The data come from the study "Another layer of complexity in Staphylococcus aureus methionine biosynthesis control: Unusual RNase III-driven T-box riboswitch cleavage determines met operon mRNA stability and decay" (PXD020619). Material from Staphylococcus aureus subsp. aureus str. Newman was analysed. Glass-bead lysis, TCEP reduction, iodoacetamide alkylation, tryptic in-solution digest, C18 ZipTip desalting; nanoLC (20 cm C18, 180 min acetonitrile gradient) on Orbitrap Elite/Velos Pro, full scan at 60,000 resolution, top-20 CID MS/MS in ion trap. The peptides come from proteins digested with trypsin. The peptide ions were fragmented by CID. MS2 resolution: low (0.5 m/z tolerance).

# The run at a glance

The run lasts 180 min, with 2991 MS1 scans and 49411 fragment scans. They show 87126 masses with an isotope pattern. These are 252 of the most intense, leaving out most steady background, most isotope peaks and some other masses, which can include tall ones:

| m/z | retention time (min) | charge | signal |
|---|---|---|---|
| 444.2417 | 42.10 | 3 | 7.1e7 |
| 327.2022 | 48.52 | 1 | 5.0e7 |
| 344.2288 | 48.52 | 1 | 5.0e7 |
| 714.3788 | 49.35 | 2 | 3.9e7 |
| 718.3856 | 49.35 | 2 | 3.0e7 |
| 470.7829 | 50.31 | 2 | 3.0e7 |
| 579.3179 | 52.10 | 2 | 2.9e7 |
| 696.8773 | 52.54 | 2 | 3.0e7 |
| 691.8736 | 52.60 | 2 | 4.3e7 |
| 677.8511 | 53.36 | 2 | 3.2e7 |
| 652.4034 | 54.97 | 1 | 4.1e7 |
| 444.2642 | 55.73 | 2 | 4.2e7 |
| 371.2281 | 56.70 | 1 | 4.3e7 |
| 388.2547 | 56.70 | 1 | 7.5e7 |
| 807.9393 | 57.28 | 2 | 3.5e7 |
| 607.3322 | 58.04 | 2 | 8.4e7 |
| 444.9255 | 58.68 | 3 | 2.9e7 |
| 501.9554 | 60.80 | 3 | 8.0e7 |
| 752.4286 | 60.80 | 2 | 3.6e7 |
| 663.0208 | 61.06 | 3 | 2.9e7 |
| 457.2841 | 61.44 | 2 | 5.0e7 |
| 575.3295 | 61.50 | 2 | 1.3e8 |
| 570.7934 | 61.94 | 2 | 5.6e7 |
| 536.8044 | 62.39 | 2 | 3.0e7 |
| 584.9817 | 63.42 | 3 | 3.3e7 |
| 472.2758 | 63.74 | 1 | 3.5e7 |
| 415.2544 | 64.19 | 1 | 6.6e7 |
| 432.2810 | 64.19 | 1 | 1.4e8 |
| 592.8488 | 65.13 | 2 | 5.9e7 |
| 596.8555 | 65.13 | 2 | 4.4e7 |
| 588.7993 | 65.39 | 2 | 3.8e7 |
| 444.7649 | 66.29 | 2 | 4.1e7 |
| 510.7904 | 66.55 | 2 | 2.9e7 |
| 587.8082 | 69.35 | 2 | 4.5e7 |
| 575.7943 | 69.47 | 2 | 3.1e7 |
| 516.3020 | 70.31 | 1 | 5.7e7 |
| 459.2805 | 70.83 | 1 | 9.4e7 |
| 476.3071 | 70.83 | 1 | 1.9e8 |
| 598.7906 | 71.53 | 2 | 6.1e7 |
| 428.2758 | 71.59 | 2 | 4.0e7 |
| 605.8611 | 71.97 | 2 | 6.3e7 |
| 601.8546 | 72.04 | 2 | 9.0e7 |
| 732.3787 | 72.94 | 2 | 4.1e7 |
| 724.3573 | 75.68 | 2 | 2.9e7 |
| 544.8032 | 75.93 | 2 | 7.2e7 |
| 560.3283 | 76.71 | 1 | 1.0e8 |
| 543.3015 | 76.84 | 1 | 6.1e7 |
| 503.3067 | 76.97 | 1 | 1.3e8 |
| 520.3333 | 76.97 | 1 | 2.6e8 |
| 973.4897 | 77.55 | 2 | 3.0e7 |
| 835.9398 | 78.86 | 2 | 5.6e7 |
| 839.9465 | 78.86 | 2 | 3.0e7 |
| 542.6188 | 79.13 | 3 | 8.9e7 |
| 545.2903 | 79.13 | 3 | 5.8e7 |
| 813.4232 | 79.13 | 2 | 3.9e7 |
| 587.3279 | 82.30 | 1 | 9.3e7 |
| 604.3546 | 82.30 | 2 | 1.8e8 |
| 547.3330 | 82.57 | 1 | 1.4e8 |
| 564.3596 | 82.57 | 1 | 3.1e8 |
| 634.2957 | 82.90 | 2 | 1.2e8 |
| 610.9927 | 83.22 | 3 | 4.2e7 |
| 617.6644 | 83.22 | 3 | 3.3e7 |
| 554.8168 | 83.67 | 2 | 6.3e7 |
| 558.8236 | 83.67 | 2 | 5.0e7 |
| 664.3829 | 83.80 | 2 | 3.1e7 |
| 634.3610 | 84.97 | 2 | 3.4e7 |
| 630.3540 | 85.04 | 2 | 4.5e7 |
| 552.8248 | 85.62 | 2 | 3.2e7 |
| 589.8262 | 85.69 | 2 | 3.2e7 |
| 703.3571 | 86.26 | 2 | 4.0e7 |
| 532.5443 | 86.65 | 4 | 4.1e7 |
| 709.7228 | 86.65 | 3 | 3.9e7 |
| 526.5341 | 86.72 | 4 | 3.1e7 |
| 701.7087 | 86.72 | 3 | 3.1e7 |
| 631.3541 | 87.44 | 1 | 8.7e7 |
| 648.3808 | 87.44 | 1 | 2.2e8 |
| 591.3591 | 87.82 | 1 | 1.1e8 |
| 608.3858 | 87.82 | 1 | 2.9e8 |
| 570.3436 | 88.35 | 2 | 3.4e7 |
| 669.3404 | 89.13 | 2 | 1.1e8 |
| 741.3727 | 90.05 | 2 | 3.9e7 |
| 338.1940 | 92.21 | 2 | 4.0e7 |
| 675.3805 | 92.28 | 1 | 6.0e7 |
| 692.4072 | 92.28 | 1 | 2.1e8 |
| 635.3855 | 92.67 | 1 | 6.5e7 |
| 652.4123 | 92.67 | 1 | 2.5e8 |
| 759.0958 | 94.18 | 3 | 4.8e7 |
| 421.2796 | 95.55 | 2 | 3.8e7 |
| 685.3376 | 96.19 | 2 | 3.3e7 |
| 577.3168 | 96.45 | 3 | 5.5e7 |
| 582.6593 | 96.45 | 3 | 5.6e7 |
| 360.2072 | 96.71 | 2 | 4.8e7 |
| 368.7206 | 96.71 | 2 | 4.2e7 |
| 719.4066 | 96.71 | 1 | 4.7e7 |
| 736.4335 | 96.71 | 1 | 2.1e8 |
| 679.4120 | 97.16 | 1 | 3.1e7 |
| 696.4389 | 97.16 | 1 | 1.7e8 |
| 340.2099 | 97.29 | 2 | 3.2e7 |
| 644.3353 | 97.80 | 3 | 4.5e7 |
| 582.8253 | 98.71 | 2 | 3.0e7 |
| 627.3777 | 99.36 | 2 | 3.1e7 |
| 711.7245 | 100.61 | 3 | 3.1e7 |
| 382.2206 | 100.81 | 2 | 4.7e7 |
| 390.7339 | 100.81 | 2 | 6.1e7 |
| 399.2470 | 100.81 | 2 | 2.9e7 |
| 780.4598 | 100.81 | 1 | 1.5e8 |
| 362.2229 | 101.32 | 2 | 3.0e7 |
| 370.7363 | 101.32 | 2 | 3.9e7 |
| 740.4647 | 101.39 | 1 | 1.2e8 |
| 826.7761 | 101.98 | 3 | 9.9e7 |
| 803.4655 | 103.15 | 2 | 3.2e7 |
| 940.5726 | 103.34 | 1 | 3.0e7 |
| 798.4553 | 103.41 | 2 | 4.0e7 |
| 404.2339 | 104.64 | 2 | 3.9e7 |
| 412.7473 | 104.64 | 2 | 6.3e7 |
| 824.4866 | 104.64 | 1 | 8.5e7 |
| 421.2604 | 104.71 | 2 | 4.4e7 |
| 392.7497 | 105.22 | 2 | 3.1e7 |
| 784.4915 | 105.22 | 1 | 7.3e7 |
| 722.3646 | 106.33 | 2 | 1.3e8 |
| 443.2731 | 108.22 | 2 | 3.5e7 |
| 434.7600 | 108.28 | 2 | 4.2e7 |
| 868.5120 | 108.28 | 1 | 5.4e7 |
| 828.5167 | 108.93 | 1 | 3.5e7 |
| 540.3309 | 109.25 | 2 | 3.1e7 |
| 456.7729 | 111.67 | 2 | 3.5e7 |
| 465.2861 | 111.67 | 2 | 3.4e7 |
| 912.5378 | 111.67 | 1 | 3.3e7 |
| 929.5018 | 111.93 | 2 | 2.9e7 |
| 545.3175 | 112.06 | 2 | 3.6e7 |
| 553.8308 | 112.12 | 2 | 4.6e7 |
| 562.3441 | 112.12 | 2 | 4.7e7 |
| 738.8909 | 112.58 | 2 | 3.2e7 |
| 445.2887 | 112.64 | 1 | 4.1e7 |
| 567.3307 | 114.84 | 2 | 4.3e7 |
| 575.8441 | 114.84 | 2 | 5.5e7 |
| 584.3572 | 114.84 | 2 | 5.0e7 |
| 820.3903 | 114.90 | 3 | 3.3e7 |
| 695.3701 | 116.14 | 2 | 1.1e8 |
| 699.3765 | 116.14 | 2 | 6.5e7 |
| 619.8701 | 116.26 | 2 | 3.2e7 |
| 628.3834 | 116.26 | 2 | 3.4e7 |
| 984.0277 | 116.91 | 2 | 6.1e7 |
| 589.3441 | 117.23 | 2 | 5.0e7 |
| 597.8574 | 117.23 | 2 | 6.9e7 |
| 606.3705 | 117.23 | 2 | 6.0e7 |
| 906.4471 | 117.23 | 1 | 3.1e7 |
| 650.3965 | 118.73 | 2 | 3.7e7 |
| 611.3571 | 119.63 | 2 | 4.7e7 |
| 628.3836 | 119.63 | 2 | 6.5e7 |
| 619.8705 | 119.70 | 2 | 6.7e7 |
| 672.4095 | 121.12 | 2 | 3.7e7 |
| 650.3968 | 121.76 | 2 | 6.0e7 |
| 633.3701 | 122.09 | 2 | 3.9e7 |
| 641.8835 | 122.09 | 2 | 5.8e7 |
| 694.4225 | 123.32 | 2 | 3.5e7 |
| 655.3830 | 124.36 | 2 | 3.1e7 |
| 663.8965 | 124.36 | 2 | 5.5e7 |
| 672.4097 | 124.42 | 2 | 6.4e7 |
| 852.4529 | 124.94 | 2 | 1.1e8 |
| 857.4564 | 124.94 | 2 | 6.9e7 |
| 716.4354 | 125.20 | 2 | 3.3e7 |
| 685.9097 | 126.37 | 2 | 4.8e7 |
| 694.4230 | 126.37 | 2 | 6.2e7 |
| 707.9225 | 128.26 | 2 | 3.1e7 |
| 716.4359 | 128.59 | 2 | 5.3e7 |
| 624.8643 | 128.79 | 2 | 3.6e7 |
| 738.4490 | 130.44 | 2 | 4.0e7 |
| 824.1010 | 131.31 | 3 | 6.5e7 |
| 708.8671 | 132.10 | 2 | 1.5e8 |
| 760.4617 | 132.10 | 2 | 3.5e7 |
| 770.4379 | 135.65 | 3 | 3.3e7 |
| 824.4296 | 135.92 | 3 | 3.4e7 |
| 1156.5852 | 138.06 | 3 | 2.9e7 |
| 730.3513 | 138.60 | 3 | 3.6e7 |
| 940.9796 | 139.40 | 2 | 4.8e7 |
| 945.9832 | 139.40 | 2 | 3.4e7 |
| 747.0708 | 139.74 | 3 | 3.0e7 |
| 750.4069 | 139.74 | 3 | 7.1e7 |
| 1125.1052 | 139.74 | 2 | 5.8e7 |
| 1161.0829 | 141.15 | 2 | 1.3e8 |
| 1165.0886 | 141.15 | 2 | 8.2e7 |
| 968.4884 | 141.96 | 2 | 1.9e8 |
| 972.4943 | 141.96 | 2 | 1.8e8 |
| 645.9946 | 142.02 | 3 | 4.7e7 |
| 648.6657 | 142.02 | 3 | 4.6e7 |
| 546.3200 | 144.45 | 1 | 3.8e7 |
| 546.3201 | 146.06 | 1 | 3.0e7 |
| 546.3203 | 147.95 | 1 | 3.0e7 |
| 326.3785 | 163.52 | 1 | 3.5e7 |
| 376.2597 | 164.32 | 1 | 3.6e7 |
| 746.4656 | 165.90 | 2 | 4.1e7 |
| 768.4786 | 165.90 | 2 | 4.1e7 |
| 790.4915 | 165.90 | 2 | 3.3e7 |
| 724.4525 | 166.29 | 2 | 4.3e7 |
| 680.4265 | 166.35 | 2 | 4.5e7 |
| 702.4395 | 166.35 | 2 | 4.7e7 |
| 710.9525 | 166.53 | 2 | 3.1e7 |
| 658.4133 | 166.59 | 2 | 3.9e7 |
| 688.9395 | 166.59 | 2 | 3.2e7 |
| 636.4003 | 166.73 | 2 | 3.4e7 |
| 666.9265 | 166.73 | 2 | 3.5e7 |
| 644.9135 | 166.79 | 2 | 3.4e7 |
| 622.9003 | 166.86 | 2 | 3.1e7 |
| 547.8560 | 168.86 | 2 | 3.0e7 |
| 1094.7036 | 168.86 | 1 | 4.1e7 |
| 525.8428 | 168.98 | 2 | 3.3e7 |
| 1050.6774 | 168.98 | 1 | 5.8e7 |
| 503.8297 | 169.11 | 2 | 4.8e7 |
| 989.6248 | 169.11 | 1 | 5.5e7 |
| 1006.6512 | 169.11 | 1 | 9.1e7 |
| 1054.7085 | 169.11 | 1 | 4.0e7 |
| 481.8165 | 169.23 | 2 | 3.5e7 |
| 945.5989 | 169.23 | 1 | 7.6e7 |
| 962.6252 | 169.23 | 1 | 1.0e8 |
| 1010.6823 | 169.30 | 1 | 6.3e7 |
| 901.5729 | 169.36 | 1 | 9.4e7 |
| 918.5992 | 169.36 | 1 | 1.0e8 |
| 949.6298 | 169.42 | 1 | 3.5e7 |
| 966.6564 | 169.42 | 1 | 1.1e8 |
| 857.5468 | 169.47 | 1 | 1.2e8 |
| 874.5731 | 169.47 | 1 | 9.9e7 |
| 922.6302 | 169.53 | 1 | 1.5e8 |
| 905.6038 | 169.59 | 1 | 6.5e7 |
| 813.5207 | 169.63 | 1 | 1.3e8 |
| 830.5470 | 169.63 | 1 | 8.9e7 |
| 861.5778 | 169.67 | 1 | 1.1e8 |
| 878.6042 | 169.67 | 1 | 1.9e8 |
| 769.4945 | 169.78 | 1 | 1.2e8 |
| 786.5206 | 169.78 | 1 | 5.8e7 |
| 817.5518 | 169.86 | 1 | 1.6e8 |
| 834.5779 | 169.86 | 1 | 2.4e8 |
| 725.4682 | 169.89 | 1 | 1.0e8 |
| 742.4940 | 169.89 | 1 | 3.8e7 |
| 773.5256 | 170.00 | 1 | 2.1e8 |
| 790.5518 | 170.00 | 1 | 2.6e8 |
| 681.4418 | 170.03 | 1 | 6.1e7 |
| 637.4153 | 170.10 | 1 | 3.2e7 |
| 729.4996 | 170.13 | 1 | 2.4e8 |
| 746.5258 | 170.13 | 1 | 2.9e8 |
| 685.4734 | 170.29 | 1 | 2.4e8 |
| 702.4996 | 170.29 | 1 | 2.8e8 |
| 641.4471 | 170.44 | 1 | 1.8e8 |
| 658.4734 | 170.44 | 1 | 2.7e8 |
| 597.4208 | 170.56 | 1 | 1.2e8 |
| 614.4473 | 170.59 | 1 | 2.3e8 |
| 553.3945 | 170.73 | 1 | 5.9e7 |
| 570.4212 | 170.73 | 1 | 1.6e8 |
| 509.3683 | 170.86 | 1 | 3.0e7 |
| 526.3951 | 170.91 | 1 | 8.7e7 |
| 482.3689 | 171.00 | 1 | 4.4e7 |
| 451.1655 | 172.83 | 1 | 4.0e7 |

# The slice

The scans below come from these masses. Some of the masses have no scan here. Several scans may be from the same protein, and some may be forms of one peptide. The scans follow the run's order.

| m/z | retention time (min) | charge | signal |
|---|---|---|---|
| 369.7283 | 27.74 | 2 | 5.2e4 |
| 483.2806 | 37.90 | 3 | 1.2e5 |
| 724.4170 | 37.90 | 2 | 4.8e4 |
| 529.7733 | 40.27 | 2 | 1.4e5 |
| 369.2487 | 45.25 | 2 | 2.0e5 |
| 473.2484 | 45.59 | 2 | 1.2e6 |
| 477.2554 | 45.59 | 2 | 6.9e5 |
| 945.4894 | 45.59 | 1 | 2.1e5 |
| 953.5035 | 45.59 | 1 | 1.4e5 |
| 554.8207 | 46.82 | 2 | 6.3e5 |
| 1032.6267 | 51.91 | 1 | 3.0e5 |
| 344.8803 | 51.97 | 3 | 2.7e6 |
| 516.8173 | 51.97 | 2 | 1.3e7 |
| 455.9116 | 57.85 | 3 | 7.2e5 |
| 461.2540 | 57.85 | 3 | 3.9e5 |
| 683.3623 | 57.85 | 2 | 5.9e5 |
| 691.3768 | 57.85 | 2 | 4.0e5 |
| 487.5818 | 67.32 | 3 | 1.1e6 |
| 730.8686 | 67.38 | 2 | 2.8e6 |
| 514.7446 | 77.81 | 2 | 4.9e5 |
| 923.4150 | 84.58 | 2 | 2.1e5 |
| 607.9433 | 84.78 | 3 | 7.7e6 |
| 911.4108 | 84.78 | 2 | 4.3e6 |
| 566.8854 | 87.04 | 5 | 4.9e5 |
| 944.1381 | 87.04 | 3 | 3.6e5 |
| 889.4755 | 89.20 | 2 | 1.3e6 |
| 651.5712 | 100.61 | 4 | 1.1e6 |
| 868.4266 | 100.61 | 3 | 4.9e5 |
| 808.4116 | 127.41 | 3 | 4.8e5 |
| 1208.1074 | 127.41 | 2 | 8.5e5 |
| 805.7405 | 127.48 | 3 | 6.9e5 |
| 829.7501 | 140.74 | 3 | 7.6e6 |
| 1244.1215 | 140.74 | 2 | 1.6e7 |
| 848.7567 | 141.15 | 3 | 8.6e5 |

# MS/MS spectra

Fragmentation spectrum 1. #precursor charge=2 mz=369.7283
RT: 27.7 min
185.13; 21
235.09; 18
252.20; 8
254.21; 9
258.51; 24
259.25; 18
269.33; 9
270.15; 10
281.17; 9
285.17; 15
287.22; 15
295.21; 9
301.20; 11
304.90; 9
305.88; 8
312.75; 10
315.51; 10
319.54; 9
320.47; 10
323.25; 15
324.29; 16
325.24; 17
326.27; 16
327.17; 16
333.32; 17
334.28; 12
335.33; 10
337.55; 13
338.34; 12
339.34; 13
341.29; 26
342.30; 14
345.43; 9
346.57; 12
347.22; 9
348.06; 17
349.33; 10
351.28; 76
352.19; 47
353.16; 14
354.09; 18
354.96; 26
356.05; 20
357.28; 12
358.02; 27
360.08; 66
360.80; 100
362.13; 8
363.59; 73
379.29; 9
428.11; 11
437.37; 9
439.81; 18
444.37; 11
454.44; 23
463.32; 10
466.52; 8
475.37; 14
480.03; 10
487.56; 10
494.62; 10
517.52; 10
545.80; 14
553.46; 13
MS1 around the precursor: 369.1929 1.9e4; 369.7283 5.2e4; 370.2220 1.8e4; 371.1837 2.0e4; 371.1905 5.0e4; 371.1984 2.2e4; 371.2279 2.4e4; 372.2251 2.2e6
Fragment annotation: y1 = 185.13 | y4 = 454.44 | y5 = 553.46 | b3 = 285.17 | parent-H2O++ = 360.80
Candidate: NAVVIGR(+10)
Probability: 0.98
Source protein: Bifunctional protein FolD (folD, A6QFS2)

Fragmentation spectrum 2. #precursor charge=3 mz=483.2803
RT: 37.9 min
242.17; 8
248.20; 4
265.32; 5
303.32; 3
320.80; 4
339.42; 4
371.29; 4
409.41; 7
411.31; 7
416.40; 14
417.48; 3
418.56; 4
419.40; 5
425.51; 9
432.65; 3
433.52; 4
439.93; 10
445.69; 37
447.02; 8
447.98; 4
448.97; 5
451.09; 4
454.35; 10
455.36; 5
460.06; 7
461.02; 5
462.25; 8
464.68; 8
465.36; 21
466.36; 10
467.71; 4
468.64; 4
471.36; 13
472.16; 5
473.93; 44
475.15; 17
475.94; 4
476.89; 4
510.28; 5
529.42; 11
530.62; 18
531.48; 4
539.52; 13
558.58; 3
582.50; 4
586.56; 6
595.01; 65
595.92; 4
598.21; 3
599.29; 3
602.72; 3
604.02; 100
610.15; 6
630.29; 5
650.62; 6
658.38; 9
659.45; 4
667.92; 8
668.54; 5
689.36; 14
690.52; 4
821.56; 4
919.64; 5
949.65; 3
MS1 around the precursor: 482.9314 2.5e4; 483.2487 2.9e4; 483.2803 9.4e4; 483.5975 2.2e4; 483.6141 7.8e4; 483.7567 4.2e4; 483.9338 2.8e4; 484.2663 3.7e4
Fragment annotation: y2 = 303.32 | y3 = 416.40 | y4 = 529.42 | y5 = 658.38 | y6 = 821.56 | y6++ = 411.31 | y7++ = 447.02 | y8 = 949.65 | y9++ = 539.52 | y10++ = 604.02 | y11++ = 667.92 | y11+++ = 445.69 | b2 = 242.17 | b3 = 371.29 | b11+++ = 425.51 | y10-H2O++ = 595.01 | a4 = 471.36 | y3 isotope = 417.48 | y5 isotope = 659.45
Candidate: LKEQGAYEIIKR
Probability: 0.99
Source protein: Porphobilinogen deaminase (hemC, A6QHK4)

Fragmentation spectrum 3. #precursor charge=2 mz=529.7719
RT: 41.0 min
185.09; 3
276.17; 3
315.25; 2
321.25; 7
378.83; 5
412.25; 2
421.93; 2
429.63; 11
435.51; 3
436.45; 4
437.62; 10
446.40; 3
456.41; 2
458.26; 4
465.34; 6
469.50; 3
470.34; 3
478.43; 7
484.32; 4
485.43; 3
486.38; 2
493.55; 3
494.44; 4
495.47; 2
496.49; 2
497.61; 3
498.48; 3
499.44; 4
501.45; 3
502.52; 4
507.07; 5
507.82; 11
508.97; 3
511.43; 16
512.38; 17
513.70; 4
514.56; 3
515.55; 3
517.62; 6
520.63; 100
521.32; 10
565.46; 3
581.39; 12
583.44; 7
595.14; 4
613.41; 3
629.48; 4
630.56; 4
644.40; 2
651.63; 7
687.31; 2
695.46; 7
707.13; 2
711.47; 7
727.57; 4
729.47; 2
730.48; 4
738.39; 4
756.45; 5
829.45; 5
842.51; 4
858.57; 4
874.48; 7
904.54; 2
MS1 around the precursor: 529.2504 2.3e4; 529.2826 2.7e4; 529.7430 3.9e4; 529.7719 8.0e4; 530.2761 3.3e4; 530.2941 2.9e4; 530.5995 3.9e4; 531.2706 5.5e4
Fragment annotation: y2 = 321.25 | y3 = 436.45 | y4 = 583.44 | y5 = 711.47 | y6 = 858.57 | y6++ = 429.63 | b6 = 738.39 | b7 = 904.54 | y4-H2O = 565.46 | b4-H2O = 458.26 | parent-H2O++ = 520.63
Candidate: EAFQFDR(+10)K(+8)
Probability: 0.99
Source protein: D-alanine--D-alanine ligase (ddl, A6QIS7)

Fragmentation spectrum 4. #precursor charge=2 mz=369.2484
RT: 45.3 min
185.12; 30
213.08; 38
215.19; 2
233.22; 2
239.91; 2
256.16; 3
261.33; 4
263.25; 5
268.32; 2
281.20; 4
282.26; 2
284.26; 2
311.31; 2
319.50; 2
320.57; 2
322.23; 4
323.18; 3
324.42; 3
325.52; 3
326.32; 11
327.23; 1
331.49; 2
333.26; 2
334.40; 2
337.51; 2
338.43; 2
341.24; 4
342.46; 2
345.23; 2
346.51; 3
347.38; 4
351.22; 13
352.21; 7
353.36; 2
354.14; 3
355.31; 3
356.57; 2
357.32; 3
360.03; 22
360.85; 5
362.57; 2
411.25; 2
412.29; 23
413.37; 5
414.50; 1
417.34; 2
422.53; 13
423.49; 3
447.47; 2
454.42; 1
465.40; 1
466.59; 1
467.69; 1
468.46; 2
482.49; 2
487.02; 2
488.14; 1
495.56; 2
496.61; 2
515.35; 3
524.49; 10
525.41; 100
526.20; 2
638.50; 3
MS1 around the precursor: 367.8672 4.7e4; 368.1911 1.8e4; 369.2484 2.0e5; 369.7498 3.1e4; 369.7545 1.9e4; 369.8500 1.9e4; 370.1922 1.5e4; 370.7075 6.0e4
Fragment annotation: y1 = 185.12 | y2 = 256.16 | y4 = 412.29 | y5 = 525.41 | y6 = 638.50 | b2 = 213.08 | b3 = 326.32 | b5 = 482.49 | parent-H2O++ = 360.03 | y4 isotope = 413.37
Candidate: VLLGVAR(+10)
Probability: 0.99
Source protein: SsrA-binding protein (smpB, A6QF90)

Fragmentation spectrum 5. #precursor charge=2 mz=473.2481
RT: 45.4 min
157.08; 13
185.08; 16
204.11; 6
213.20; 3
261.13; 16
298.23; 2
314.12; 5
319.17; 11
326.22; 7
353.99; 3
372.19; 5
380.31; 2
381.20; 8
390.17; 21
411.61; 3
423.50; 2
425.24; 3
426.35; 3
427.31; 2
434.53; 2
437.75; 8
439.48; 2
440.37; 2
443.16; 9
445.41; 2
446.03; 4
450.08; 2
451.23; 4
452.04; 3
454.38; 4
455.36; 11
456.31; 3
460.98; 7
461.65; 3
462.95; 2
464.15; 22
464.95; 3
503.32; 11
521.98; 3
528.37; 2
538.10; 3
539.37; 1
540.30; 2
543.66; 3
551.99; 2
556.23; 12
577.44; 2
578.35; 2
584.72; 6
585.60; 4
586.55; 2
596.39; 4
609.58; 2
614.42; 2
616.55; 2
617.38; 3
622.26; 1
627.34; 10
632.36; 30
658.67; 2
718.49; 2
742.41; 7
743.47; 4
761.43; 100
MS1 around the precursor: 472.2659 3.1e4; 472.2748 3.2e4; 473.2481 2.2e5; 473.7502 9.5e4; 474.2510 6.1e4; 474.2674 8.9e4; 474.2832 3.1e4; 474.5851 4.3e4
Fragment annotation: y2 = 204.11 | y3 = 319.17 | y4 = 390.17 | y5 = 503.32 | y6 = 632.36 | y7 = 761.43 | y7++ = 381.20 | y8++ = 437.75 | b2 = 185.08 | b3 = 314.12 | b4 = 443.16 | b5 = 556.23 | b6 = 627.34 | b7 = 742.41 | b4-H2O = 425.24 | a2 = 157.08 | parent-H2O++ = 464.15 | b7 isotope = 743.47
Candidate: ALEEIADGK
Probability: 0.99
Source protein: DNA-directed RNA polymerase subunit omega (rpoZ, P66725)

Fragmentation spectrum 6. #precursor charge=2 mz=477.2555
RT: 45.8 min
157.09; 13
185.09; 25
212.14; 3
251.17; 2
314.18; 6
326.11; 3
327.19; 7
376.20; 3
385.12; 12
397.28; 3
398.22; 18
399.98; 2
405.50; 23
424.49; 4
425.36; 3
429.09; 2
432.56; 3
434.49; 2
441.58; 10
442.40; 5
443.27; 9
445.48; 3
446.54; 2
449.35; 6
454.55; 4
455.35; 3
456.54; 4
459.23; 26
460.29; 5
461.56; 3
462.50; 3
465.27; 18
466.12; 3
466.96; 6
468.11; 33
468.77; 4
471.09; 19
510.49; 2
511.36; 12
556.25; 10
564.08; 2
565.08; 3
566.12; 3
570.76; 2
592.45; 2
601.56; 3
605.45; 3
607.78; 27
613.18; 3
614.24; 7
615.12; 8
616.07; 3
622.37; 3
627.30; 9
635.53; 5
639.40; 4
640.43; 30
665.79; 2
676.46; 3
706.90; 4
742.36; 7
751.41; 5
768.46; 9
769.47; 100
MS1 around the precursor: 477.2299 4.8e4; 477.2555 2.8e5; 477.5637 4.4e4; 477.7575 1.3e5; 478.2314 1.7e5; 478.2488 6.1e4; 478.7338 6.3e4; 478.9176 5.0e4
Compared with scan 5, this peptide measures about 8.01 Da heavier. Recurring here: that scan's b2, b3, b4, b5, b6 and b7. Moved by the same mass: scan 5's y2 to 212.14, y3 to 327.19, y4 to 398.22, y5 to 511.36, y6 to 640.43.
Fragment annotation: y2 = 212.14 | y3 = 327.19 | y4 = 398.22 | y5 = 511.36 | y6 = 640.43 | y7 = 769.47 | y7++ = 385.12 | b2 = 185.09 | b3 = 314.18 | b4 = 443.27 | b5 = 556.25 | b6 = 627.30 | b7 = 742.36 | y6-H2O = 622.37 | y7-H2O = 751.41 | a2 = 157.09 | parent-H2O++ = 468.11
Candidate: ALEEIADGK(+8)
Probability: 0.99
Source protein: DNA-directed RNA polymerase subunit omega (rpoZ, P66725)

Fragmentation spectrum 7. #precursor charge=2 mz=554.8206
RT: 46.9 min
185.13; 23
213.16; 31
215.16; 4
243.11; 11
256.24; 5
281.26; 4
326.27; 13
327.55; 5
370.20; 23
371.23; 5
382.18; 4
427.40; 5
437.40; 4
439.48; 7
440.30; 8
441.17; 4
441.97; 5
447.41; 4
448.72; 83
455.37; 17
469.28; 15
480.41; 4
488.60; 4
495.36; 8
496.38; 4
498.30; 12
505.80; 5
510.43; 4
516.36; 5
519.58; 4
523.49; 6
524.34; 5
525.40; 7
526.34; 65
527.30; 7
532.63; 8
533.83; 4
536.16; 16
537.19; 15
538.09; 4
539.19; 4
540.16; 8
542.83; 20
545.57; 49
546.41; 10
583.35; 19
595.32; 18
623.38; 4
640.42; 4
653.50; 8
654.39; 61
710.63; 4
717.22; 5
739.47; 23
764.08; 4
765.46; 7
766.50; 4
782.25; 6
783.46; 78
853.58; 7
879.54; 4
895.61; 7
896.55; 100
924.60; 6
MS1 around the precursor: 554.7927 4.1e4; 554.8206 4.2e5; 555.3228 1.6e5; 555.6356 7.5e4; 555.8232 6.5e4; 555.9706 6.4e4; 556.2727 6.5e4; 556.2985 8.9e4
Fragment annotation: y1 = 185.13 | y2 = 256.24 | y3 = 370.20 | y4 = 469.28 | y5 = 526.34 | y6 = 654.39 | y7 = 783.46 | y8 = 896.55 | y8++ = 448.72 | y9++ = 498.30 | b2 = 213.16 | b3 = 326.27 | b4 = 455.37 | b5 = 583.35 | b6 = 640.42 | b7 = 739.47 | b8 = 853.58 | b9 = 924.60 | y7-H2O = 765.46 | y8-NH3 = 879.54 | b4-H2O = 437.40 | b6-NH3 = 623.38 | a4 = 427.40 | parent-H2O++ = 545.57 | y3 isotope = 371.23 | y5 isotope = 527.30
Candidate: LVIEQGVNAR(+10)
Probability: 0.99
Source protein: D-alanine--D-alanine ligase (ddl, A6QIS7)

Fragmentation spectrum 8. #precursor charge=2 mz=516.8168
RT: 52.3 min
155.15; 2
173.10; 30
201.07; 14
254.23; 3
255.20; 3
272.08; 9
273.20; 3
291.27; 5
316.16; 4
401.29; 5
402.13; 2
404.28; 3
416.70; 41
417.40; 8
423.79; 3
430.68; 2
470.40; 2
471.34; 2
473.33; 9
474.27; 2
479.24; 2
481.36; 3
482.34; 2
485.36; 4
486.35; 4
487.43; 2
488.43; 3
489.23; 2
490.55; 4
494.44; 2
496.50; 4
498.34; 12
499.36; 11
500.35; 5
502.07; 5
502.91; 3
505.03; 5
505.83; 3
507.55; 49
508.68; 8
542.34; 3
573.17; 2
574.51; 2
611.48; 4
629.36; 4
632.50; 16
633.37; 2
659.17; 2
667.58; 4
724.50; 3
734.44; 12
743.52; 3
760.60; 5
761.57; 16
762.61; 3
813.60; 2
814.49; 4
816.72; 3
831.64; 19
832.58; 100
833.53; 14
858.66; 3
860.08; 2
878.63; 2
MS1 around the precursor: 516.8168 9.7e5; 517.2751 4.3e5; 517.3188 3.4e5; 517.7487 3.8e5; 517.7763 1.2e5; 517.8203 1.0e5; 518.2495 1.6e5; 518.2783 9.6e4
Fragment annotation: y1 = 155.15 | y2 = 291.27 | y3 = 404.28 | y5 = 632.50 | y6 = 761.57 | y7 = 832.58 | y7++ = 416.70 | y8++ = 473.33 | b2 = 201.07 | b3 = 272.08 | b4 = 401.29 | b6 = 629.36 | b8 = 878.63 | y6-H2O = 743.52 | y7-H2O = 814.49 | b3-H2O = 254.23 | b5-H2O = 498.34 | b7-H2O = 724.50 | a2 = 173.10 | parent-H2O++ = 507.55 | b4 isotope = 402.13 | y5 isotope = 633.37 | y6 isotope = 762.61 | y7 isotope = 833.53
Candidate: SIAEDIIK(+8)K(+8)
Probability: 0.99
Source protein: Elongation factor G (fusA, P68790)

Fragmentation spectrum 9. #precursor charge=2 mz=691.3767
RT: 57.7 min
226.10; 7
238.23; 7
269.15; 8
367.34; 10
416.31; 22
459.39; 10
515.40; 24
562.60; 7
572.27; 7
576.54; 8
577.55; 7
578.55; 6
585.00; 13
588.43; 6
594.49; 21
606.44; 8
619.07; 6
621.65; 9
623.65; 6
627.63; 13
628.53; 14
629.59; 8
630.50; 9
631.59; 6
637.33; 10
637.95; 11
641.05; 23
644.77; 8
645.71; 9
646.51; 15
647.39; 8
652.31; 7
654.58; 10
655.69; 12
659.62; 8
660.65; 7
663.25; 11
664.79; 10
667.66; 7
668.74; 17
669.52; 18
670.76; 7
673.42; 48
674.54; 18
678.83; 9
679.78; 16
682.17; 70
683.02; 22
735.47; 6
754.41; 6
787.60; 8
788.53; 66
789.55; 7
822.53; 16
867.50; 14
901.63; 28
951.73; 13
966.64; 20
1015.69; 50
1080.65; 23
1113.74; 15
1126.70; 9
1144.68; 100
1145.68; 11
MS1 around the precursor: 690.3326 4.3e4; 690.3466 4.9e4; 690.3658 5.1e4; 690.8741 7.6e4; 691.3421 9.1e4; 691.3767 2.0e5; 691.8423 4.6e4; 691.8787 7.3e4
Fragment annotation: y3 = 269.15 | y4 = 416.31 | y5 = 515.40 | y6 = 628.53 | y7 = 788.53 | y8 = 901.63 | y9 = 1015.69 | y10 = 1144.68 | y11++ = 641.05 | b2 = 238.23 | b3 = 367.34 | b5 = 594.49 | b6 = 754.41 | b7 = 867.50 | b8 = 966.64 | b9 = 1113.74 | y10-H2O = 1126.70 | b5-H2O = 576.54 | parent-H2O++ = 682.17 | y7 isotope = 789.55 | y10 isotope = 1145.68
Candidate: TK(+8)ENIC(cam)IVFGGK(+8)
Probability: 0.99
Source protein: D-alanine--D-alanine ligase (ddl, A6QIS7)

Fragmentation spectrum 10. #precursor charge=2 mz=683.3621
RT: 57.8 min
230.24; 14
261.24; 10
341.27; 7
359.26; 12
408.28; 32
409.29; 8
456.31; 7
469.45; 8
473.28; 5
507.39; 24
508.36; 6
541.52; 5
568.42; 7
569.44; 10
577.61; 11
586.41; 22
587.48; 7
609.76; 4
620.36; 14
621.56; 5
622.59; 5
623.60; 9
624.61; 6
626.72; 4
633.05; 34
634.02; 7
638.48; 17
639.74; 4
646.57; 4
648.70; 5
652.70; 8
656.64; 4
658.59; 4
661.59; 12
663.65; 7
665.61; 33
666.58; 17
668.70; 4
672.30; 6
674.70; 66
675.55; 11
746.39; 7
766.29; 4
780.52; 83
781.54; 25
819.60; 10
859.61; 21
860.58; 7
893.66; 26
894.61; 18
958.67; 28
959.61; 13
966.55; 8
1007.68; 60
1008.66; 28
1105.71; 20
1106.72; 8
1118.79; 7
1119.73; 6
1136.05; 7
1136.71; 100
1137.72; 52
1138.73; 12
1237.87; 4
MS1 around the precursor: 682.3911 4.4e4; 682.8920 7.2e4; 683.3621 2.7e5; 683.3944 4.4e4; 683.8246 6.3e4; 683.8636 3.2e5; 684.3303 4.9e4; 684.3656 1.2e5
Fragment annotation: y3 = 261.24 | y4 = 408.28 | y5 = 507.39 | y6 = 620.36 | y7 = 780.52 | y8 = 893.66 | y9 = 1007.68 | y10 = 1136.71 | y11++ = 633.05 | b2 = 230.24 | b3 = 359.26 | b4 = 473.28 | b5 = 586.41 | b6 = 746.39 | b7 = 859.61 | b8 = 958.67 | b9 = 1105.71 | y10-H2O = 1118.79 | b3-H2O = 341.27 | b4-NH3 = 456.31 | b5-H2O = 568.42 | b5-NH3 = 569.44 | parent-H2O++ = 674.70 | y4 isotope = 409.29 | y5 isotope = 508.36 | b5 isotope = 587.48 | y7 isotope = 781.54 | b7 isotope = 860.58 | y8 isotope = 894.61 | b8 isotope = 959.61 | y9 isotope = 1008.66 | b9 isotope = 1106.72 | y10 isotope = 1137.72
Candidate: TKENIC(cam)IVFGGK
Probability: 0.99
Source protein: D-alanine--D-alanine ligase (ddl, A6QIS7)

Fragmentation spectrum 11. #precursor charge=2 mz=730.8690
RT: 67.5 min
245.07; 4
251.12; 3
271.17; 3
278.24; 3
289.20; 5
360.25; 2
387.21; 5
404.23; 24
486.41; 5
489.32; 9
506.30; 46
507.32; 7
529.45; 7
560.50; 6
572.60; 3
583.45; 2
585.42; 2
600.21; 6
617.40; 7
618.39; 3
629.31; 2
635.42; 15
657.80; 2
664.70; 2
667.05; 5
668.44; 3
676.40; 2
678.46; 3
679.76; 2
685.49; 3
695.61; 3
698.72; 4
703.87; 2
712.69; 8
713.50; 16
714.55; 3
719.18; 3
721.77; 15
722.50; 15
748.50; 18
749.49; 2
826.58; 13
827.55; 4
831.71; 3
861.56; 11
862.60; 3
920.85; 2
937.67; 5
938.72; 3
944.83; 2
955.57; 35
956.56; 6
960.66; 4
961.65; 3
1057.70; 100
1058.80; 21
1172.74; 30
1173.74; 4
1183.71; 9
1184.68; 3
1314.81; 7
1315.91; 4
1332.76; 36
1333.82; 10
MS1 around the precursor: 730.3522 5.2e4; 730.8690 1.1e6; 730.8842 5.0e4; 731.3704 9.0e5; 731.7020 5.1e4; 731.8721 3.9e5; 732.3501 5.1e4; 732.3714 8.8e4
Fragment annotation: y2 = 278.24 | y4 = 506.30 | y5 = 635.42 | y6 = 748.50 | y7 = 861.56 | y8 = 960.66 | y9 = 1057.70 | y9++ = 529.45 | y10 = 1172.74 | y11 = 1332.76 | y11++ = 667.05 | b2 = 289.20 | b3 = 404.23 | b6 = 713.50 | b7 = 826.58 | b8 = 955.57 | b10 = 1183.71 | y4-NH3 = 489.32 | y5-H2O = 617.40 | b2-H2O = 271.17 | b3-NH3 = 387.21 | b5-NH3 = 583.45 | b6-H2O = 695.61 | b8-H2O = 937.67 | a6 = 685.49 | parent-H2O++ = 721.77 | y4 isotope = 507.32 | b6 isotope = 714.55 | y6 isotope = 749.49 | b7 isotope = 827.55 | y7 isotope = 862.60 | b8 isotope = 956.56 | y8 isotope = 961.65 | y9 isotope = 1058.80 | y10 isotope = 1173.74 | b10 isotope = 1184.68 | y11 isotope = 1333.82
Candidate: KC(cam)DPVILEPMMK
Probability: 0.99
Source protein: Elongation factor G (fusA, P68790)

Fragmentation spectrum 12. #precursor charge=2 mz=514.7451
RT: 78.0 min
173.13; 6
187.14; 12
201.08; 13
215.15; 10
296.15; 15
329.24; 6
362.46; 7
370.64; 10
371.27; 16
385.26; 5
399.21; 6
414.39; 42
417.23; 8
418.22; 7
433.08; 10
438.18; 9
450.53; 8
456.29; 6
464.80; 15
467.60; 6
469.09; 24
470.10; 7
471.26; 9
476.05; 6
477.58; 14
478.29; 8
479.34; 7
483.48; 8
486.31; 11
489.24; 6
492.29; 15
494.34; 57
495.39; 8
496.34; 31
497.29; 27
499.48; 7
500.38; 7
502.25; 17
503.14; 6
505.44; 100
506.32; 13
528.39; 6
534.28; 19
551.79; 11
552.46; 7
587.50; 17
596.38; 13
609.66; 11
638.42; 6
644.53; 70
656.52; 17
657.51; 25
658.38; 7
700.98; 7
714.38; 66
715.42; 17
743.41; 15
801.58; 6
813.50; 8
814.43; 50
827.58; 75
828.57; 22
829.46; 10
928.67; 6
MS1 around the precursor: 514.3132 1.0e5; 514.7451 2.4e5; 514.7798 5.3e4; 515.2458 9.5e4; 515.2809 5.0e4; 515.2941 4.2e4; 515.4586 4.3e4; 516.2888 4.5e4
Fragment annotation: y5 = 743.41 | y6 = 814.43 | b2 = 215.15 | a2 = 187.14 | y3 or b4 = 433.08 | y4 or b5 = 596.38 | parent-H2O++ = 505.44
Candidate: DVAFYDYK(+8)
Probability: 0.40
Other possibilities: other (0.60)
Source protein: D-alanine--D-alanine ligase (ddl, A6QIS7), if the peptide is right

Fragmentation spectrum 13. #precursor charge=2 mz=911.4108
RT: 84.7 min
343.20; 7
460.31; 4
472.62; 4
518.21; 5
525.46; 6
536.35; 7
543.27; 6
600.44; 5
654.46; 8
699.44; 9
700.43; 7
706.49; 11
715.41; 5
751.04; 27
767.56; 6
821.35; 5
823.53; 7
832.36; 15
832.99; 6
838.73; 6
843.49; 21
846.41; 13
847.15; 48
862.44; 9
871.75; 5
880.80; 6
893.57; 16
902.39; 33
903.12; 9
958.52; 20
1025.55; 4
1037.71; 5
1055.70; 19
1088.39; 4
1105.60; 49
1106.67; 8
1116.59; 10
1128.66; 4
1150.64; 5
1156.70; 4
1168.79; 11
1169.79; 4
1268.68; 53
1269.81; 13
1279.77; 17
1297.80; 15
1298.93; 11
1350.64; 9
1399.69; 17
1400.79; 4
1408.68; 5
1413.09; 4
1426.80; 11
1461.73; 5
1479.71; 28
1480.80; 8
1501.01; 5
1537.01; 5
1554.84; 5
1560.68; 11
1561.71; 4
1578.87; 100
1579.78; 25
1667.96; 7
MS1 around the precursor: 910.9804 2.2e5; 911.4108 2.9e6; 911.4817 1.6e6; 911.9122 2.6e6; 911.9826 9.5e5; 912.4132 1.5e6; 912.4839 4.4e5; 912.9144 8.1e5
Fragment annotation: y3 = 343.20 | y5 = 543.27 | y6 = 706.49 | y7 = 843.49 | y8 = 958.52 | y9 = 1105.60 | y10 = 1268.68 | y11 = 1399.69 | y12++ = 751.04 | y13++ = 832.36 | b9 = 1116.59 | b10 = 1279.77 | b11 = 1350.64 | b12 = 1479.71 | b13 = 1578.87 | y5-H2O = 525.46 | y13-H2O++ = 823.53 | b5-H2O = 536.35 | b6-H2O = 699.44 | b7-H2O = 846.41 | b12-H2O = 1461.73 | b13-H2O = 1560.68 | parent-H2O++ = 902.39 | y9 isotope = 1106.67 | y10 isotope = 1269.81 | y11 isotope = 1400.79 | b12 isotope = 1480.80 | b13-H2O isotope = 1561.71 | b13 isotope = 1579.78
Candidate: GTYTMYFDHYAEVPK
Probability: 0.99
Source protein: Elongation factor G (fusA, P68790)

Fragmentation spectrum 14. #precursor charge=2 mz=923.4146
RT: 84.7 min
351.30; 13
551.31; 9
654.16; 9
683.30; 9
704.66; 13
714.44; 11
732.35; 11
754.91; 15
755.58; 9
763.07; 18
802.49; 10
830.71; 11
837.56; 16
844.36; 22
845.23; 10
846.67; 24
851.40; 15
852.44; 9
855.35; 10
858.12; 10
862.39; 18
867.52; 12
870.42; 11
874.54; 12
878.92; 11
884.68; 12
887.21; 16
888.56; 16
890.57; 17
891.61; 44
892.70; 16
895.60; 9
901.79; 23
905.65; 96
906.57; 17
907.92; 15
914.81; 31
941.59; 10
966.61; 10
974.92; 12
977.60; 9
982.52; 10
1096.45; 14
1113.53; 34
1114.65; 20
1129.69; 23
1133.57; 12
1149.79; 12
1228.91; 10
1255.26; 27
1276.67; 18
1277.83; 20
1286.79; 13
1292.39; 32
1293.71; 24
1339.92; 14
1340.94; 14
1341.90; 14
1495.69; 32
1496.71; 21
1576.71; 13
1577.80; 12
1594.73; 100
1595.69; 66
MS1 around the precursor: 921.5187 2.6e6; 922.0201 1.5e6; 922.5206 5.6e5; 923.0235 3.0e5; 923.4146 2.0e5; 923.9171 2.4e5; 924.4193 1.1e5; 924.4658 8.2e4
Fragment annotation: y3 = 351.30 | y5 = 551.31 | y6 = 714.44 | y7 = 851.40 | y8 = 966.61 | y9 = 1113.53 | y10 = 1276.67 | y12++ = 763.07 | y13++ = 844.36 | b12 = 1495.69 | b13 = 1594.73 | b7-H2O = 862.39 | b13-H2O = 1576.71 | parent-H2O++ = 914.81 | y7 isotope = 852.44 | y9 isotope = 1114.65 | b12 isotope = 1496.71 | b13-H2O isotope = 1577.80 | b13 isotope = 1595.69
Candidate: GTYTM(ox)YFDHYAEVPK(+8)
Probability: 0.99
Source protein: Elongation factor G (fusA, P68790)

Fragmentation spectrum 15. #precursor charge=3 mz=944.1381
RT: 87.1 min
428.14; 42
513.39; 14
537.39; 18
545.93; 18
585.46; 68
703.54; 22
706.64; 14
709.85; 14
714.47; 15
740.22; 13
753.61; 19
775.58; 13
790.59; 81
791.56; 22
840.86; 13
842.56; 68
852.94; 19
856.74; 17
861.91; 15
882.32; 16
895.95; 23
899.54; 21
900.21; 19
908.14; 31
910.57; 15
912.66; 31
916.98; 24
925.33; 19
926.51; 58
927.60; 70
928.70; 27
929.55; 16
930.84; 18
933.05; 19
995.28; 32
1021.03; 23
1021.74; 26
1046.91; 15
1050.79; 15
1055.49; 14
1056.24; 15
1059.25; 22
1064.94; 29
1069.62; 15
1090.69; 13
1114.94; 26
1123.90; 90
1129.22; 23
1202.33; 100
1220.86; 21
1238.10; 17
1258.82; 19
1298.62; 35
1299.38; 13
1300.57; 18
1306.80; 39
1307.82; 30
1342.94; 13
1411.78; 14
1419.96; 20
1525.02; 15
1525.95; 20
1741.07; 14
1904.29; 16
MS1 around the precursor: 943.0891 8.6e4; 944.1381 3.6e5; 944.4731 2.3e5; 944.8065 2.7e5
Fragment annotation: y6 = 703.54 | y7 = 790.59 | y8 = 927.60 | y9 = 1090.69 | y9++ = 545.93 | y11 = 1306.80 | y12 = 1419.96 | y15++ = 882.32 | y17++ = 995.28 | y18++ = 1059.25 | y19++ = 1123.90 | y21++ = 1238.10 | b6 = 714.47 | b7 = 842.56 | b11 = 1298.62 | b12 = 1411.78 | b15 = 1741.07 | b17++ = 1021.03 | b18++ = 1064.94 | b20++ = 1202.33 | b22++ = 1300.57 | y8-NH3 = 910.57 | b19-H2O++ = 1129.22 | b5 or b10++ = 585.46 | b12++ or y18+++ = 706.64 | y7 isotope = 791.56 | y8 isotope = 928.70 | y11 isotope = 1307.82
Candidate: AREIDEQPETELLSEYHSFKPVGR
Probability: 0.99
Source protein: DNA-directed RNA polymerase subunit omega (rpoZ, P66725)

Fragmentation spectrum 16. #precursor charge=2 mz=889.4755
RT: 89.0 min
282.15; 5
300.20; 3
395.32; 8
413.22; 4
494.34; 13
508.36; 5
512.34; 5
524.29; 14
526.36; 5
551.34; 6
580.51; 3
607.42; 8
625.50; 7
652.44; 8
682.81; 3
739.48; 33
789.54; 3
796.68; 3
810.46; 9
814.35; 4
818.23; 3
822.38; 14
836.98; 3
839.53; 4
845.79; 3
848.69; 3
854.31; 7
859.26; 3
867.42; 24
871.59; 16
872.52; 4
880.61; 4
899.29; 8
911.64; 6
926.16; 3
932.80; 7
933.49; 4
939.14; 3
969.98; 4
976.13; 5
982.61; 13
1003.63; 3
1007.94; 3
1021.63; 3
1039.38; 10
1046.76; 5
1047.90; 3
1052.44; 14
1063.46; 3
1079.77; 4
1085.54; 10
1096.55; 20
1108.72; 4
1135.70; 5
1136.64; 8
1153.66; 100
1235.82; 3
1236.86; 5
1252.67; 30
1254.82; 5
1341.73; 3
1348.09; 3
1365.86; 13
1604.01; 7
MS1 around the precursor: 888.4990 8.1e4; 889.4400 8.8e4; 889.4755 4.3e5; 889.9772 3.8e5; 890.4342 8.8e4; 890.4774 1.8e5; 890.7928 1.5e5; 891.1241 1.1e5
Fragment annotation: y4 = 524.29 | y5 = 652.44 | y6 = 739.48 | y7 = 810.46 | y8 = 867.42 | y9 = 982.61 | y10 = 1096.55 | y11 = 1153.66 | y12 = 1252.67 | y13 = 1365.86 | y15++ = 789.54 | b3 = 300.20 | b4 = 413.22 | b5 = 526.36 | b6 = 625.50 | b8 = 796.68 | b9 = 911.64 | b11 = 1039.38 | b13 = 1254.82 | b14 = 1341.73 | b16 = 1604.01 | y11-H2O = 1135.70 | y11-NH3 = 1136.64 | b3-H2O = 282.15 | b4-H2O = 395.32 | b5-H2O = 508.36 | b6-H2O = 607.42 | b11-H2O = 1021.63 | b12-H2O = 1108.72 | b13-H2O = 1236.86 | parent-H2O++ = 880.61
Candidate: LSVILVGNDGASQSYVR
Probability: 0.99
Source protein: Bifunctional protein FolD (folD, A6QFS2)

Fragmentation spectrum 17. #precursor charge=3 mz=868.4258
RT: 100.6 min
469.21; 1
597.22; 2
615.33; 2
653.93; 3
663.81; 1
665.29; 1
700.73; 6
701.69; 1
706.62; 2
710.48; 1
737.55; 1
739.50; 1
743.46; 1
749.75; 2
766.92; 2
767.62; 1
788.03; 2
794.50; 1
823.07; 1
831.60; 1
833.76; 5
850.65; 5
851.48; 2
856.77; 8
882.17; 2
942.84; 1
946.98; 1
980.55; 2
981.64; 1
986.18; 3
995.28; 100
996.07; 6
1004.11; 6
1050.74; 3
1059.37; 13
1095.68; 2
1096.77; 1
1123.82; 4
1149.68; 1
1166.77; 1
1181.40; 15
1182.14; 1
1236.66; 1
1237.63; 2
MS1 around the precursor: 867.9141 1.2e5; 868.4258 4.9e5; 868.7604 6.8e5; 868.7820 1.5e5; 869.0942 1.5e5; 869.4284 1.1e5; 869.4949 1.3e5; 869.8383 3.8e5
Against scan 15, the neutral mass is about 227.14 Da lighter. The peaks in common include that scan's y15++, y17++, y18++ and y19++. Shifted by that mass: that scan's b7 to 615.33 (b5 here).
Fragment annotation: y11++ = 653.93 | y15++ = 882.17 | y17++ = 995.28 | y18++ = 1059.37 | y19++ = 1123.82 | y20++ = 1181.40 | b5 = 615.33 | y17-H2O++ = 986.18
Candidate: EIDEQPETELLSEYHSFKPVGR
Probability: 0.99
Source protein: DNA-directed RNA polymerase subunit omega (rpoZ, P66725)

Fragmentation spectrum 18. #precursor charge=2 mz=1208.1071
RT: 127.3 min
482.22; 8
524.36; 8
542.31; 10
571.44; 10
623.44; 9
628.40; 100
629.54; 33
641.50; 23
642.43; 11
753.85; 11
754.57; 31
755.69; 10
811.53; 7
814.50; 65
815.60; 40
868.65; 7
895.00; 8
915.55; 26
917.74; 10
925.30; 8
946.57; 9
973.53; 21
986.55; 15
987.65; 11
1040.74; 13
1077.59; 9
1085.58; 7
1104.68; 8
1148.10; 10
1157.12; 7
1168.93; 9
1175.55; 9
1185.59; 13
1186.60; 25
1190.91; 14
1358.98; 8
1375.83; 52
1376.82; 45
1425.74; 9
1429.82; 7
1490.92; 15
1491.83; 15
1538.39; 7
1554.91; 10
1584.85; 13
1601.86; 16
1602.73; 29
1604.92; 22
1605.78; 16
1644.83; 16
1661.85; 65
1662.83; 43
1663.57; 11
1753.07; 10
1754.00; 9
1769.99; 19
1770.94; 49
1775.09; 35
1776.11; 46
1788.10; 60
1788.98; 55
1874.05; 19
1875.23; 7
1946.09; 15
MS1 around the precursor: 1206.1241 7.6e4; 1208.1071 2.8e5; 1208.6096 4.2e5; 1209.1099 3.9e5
Fragment annotation: y6 = 628.40 | y7 = 814.50 | y8 = 915.55 | y9 = 986.55 | y12 = 1375.83 | y13 = 1490.92 | y14 = 1604.92 | y15 = 1661.85 | y16 = 1775.09 | y17 = 1874.05 | b5 = 542.31 | b6 = 641.50 | b7 = 754.57 | b8 = 811.53 | b10 = 1040.74 | b13 = 1429.82 | b15 = 1601.86 | b16 = 1788.10 | y15-NH3 = 1644.83 | b5-H2O = 524.36 | b6-H2O = 623.44 | b11-NH3 = 1186.60 | b15-NH3 = 1584.85 | b16-H2O = 1769.99 | b16-NH3 = 1770.94 | y6 isotope = 629.54 | b6 isotope = 642.43 | b7 isotope = 755.69 | y7 isotope = 815.60 | y9 isotope = 987.65 | y12 isotope = 1376.82 | y13 isotope = 1491.83 | y14 isotope = 1605.78 | y15 isotope = 1662.83 | y16 isotope = 1776.11 | b16 isotope = 1788.98 | y17 isotope = 1875.23
Candidate: EIEVAVLGNDYPEATWPGEVVK
Probability: 0.90
Source protein: D-alanine--D-alanine ligase (ddl, A6QIS7)

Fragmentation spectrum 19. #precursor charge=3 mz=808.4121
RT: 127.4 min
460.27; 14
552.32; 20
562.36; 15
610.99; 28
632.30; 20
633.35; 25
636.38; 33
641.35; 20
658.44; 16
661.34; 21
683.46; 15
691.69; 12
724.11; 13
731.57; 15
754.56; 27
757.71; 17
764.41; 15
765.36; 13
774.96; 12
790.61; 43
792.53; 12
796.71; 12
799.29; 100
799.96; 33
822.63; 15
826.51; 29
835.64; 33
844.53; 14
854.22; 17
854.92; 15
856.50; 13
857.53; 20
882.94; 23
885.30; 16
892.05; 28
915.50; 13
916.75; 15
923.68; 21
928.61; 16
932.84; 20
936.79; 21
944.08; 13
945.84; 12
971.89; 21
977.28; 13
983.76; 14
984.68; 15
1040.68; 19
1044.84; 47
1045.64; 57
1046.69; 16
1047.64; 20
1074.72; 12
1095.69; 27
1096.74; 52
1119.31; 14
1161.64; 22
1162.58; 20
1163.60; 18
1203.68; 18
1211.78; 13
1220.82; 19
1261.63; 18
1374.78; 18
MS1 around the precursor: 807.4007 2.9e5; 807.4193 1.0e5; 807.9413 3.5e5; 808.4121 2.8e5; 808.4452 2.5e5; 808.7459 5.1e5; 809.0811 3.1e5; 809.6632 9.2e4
Against scan 18, this peptide measures about 8.01 Da heavier. The peaks in common include scan 18's b6, b7 and b10. Moved by the same mass: that scan's y6 to 636.38, y7 to 822.63, y8 to 923.68.
Fragment annotation: y6 = 636.38 | y7 = 822.63 | y8 = 923.68 | y10++ = 562.36 | y11 = 1220.82 | y11++ = 610.99 | y15++ = 835.64 | y16++ = 892.05 | y18++ = 977.28 | b6 = 641.35 | b7 = 754.56 | b10 = 1040.68 | b11 = 1203.68
Candidate: EIEVAVLGNDYPEATWPGEVVK(+8)
Probability: 0.65
Other possibilities: other (0.35)
Source protein: D-alanine--D-alanine ligase (ddl, A6QIS7), if the peptide is right

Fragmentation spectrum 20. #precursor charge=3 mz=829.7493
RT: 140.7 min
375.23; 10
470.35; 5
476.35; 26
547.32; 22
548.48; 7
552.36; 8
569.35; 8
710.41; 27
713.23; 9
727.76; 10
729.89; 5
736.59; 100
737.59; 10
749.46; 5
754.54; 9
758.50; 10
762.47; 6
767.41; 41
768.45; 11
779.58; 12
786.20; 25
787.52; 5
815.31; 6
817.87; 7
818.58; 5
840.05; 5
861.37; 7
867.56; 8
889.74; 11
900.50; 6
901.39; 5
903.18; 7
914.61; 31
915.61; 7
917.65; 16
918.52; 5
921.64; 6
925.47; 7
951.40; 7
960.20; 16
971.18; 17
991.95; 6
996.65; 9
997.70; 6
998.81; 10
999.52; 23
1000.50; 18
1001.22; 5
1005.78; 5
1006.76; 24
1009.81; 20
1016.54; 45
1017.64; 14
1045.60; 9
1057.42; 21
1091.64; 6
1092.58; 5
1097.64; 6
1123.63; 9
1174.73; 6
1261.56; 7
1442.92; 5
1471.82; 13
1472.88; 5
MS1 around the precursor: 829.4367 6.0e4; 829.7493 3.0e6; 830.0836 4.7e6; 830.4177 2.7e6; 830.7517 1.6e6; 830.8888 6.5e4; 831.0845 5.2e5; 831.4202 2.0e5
Fragment annotation: y3 = 375.23 | y4 = 476.35 | y5 = 547.32 | y6 = 710.41 | y7 = 767.41 | y8 = 914.61 | y9 = 1045.60 | y10 = 1174.73 | y11 = 1261.56 | y13 = 1471.82 | y13++ = 736.59 | y14++ = 786.20 | y15++ = 867.56 | y16++ = 903.18 | y17++ = 960.20 | y18++ = 1009.81 | b5 = 470.35 | b6 = 569.35 | b8 = 754.54 | b10 = 1016.54 | b15++ = 787.52 | b17++ = 889.74 | b18++ = 971.18 | b19++ = 1006.76 | b20++ = 1057.42 | y7-H2O = 749.46 | b6-NH3 = 552.36 | b9-NH3 = 900.50 | b10-NH3 = 999.52 | b21-H2O++ = 1091.64 | y7 isotope = 768.45 | y8 isotope = 915.61 | b10-NH3 isotope = 1000.50 | b10 isotope = 1017.64 | y13 isotope = 1472.88
Candidate: GNAQVVNAYVPLSEMFGYATSLR
Probability: 0.99
Source protein: Elongation factor G (fusA, P68790)

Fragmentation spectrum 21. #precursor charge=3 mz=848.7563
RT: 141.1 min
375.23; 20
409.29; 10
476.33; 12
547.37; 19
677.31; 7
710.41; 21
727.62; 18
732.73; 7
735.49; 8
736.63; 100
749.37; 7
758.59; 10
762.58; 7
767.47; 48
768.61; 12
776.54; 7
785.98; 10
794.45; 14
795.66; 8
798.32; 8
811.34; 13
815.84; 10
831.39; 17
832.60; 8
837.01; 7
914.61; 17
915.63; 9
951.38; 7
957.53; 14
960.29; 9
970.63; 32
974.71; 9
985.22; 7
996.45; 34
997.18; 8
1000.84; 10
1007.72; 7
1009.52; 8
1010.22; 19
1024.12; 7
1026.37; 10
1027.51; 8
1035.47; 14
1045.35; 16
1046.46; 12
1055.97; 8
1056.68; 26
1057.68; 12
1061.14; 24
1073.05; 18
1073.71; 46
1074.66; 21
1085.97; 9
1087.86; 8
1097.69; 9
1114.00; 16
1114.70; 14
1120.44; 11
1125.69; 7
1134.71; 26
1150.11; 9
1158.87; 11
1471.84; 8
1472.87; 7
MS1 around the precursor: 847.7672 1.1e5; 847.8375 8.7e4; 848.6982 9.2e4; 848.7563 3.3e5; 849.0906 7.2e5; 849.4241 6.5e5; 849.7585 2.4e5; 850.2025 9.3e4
Fragment annotation: y3 = 375.23 | y4 = 476.33 | y5 = 547.37 | y6 = 710.41 | y7 = 767.47 | y8 = 914.61 | y9 = 1045.35 | y13 = 1471.84 | y13++ = 736.63 | y14++ = 785.98 | y17++ = 960.29 | y18++ = 1009.52 | y21++ = 1158.87 | b8 = 811.34 | b10 = 1073.71 | b15++ = 815.84 | b19++ = 1035.47 | b20++ = 1085.97 | y7-H2O = 749.37 | y13-H2O++ = 727.62 | b8-NH3 = 794.45 | b9-NH3 = 957.53 | y7 isotope = 768.61 | y8 isotope = 915.63 | y9 isotope = 1046.46 | b10 isotope = 1074.66 | y13 isotope = 1472.87
Candidate: (cam)-GNAQVVNAYVPLSEMFGYATSLR
Probability: 0.40
Other possibilities: other (0.60)
Source protein: Elongation factor G (fusA, P68790), if the peptide is right

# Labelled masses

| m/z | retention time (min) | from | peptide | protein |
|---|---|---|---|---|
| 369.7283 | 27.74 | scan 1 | NAVVIGR(+10) | folD |
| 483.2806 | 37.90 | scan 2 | LKEQGAYEIIKR | hemC |
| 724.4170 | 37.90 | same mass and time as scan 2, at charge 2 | LKEQGAYEIIKR | hemC |
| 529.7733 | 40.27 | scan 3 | EAFQFDR(+10)K(+8) | ddl |
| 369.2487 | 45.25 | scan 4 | VLLGVAR(+10) | smpB |
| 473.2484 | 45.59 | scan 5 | ALEEIADGK | rpoZ |
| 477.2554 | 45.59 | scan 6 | ALEEIADGK(+8) | rpoZ |
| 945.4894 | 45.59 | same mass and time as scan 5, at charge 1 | ALEEIADGK | rpoZ |
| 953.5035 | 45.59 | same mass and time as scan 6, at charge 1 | ALEEIADGK(+8) | rpoZ |
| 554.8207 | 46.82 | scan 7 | LVIEQGVNAR(+10) | ddl |
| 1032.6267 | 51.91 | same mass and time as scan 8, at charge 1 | SIAEDIIK(+8)K(+8) | fusA |
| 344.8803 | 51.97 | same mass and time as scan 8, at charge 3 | SIAEDIIK(+8)K(+8) | fusA |
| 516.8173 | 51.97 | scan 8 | SIAEDIIK(+8)K(+8) | fusA |
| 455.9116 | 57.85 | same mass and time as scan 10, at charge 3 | TKENIC(cam)IVFGGK | ddl |
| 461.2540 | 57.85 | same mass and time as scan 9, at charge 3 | TK(+8)ENIC(cam)IVFGGK(+8) | ddl |
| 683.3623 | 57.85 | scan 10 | TKENIC(cam)IVFGGK | ddl |
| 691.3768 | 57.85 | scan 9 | TK(+8)ENIC(cam)IVFGGK(+8) | ddl |
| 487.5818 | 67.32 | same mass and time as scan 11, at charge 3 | KC(cam)DPVILEPMMK | fusA |
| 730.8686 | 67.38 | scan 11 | KC(cam)DPVILEPMMK | fusA |
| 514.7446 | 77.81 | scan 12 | DVAFYDYK(+8) (only a guess) | ddl, if the peptide is right |
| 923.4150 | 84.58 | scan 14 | GTYTM(ox)YFDHYAEVPK(+8) | fusA |
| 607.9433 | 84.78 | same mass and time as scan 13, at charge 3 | GTYTMYFDHYAEVPK | fusA |
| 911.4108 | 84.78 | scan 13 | GTYTMYFDHYAEVPK | fusA |
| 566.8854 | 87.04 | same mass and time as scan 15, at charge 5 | AREIDEQPETELLSEYHSFKPVGR | rpoZ |
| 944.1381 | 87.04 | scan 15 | AREIDEQPETELLSEYHSFKPVGR | rpoZ |
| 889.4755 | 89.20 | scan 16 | LSVILVGNDGASQSYVR | folD |
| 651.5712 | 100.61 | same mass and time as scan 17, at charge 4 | EIDEQPETELLSEYHSFKPVGR | rpoZ |
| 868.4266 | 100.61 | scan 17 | EIDEQPETELLSEYHSFKPVGR | rpoZ |
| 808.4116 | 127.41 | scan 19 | EIEVAVLGNDYPEATWPGEVVK(+8) (uncertain) | ddl, if the peptide is right |
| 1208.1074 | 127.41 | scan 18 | EIEVAVLGNDYPEATWPGEVVK | ddl |
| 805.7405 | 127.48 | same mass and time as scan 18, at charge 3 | EIEVAVLGNDYPEATWPGEVVK | ddl |
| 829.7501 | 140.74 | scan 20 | GNAQVVNAYVPLSEMFGYATSLR | fusA |
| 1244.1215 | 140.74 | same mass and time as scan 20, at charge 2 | GNAQVVNAYVPLSEMFGYATSLR | fusA |
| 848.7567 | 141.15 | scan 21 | (cam)-GNAQVVNAYVPLSEMFGYATSLR (only a guess) | fusA, if the peptide is right |

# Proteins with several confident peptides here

- Scans 1 and 16: 2 peptides of Bifunctional protein FolD (folD, A6QFS2). These scans cover residues 35-51 and 160-166 of its 286 residues.
- Scans 3, 7, 9, 10 and 18: 4 peptides of D-alanine--D-alanine ligase (ddl, A6QIS7). These scans cover residues 2-13 and 202-241 of its 356 residues. Scans 12 and 19 may belong here too.
- Scans 5, 6, 15 and 17: 3 peptides of DNA-directed RNA polymerase subunit omega (rpoZ, P66725). These scans cover residues 27-59 of its 72 residues.
- Scans 8, 11, 13, 14 and 20: 4 peptides of Elongation factor G (fusA, P68790). These scans cover residues 595-606, 637-659 and 666-689 of its 693 residues. Scan 21 may belong here too.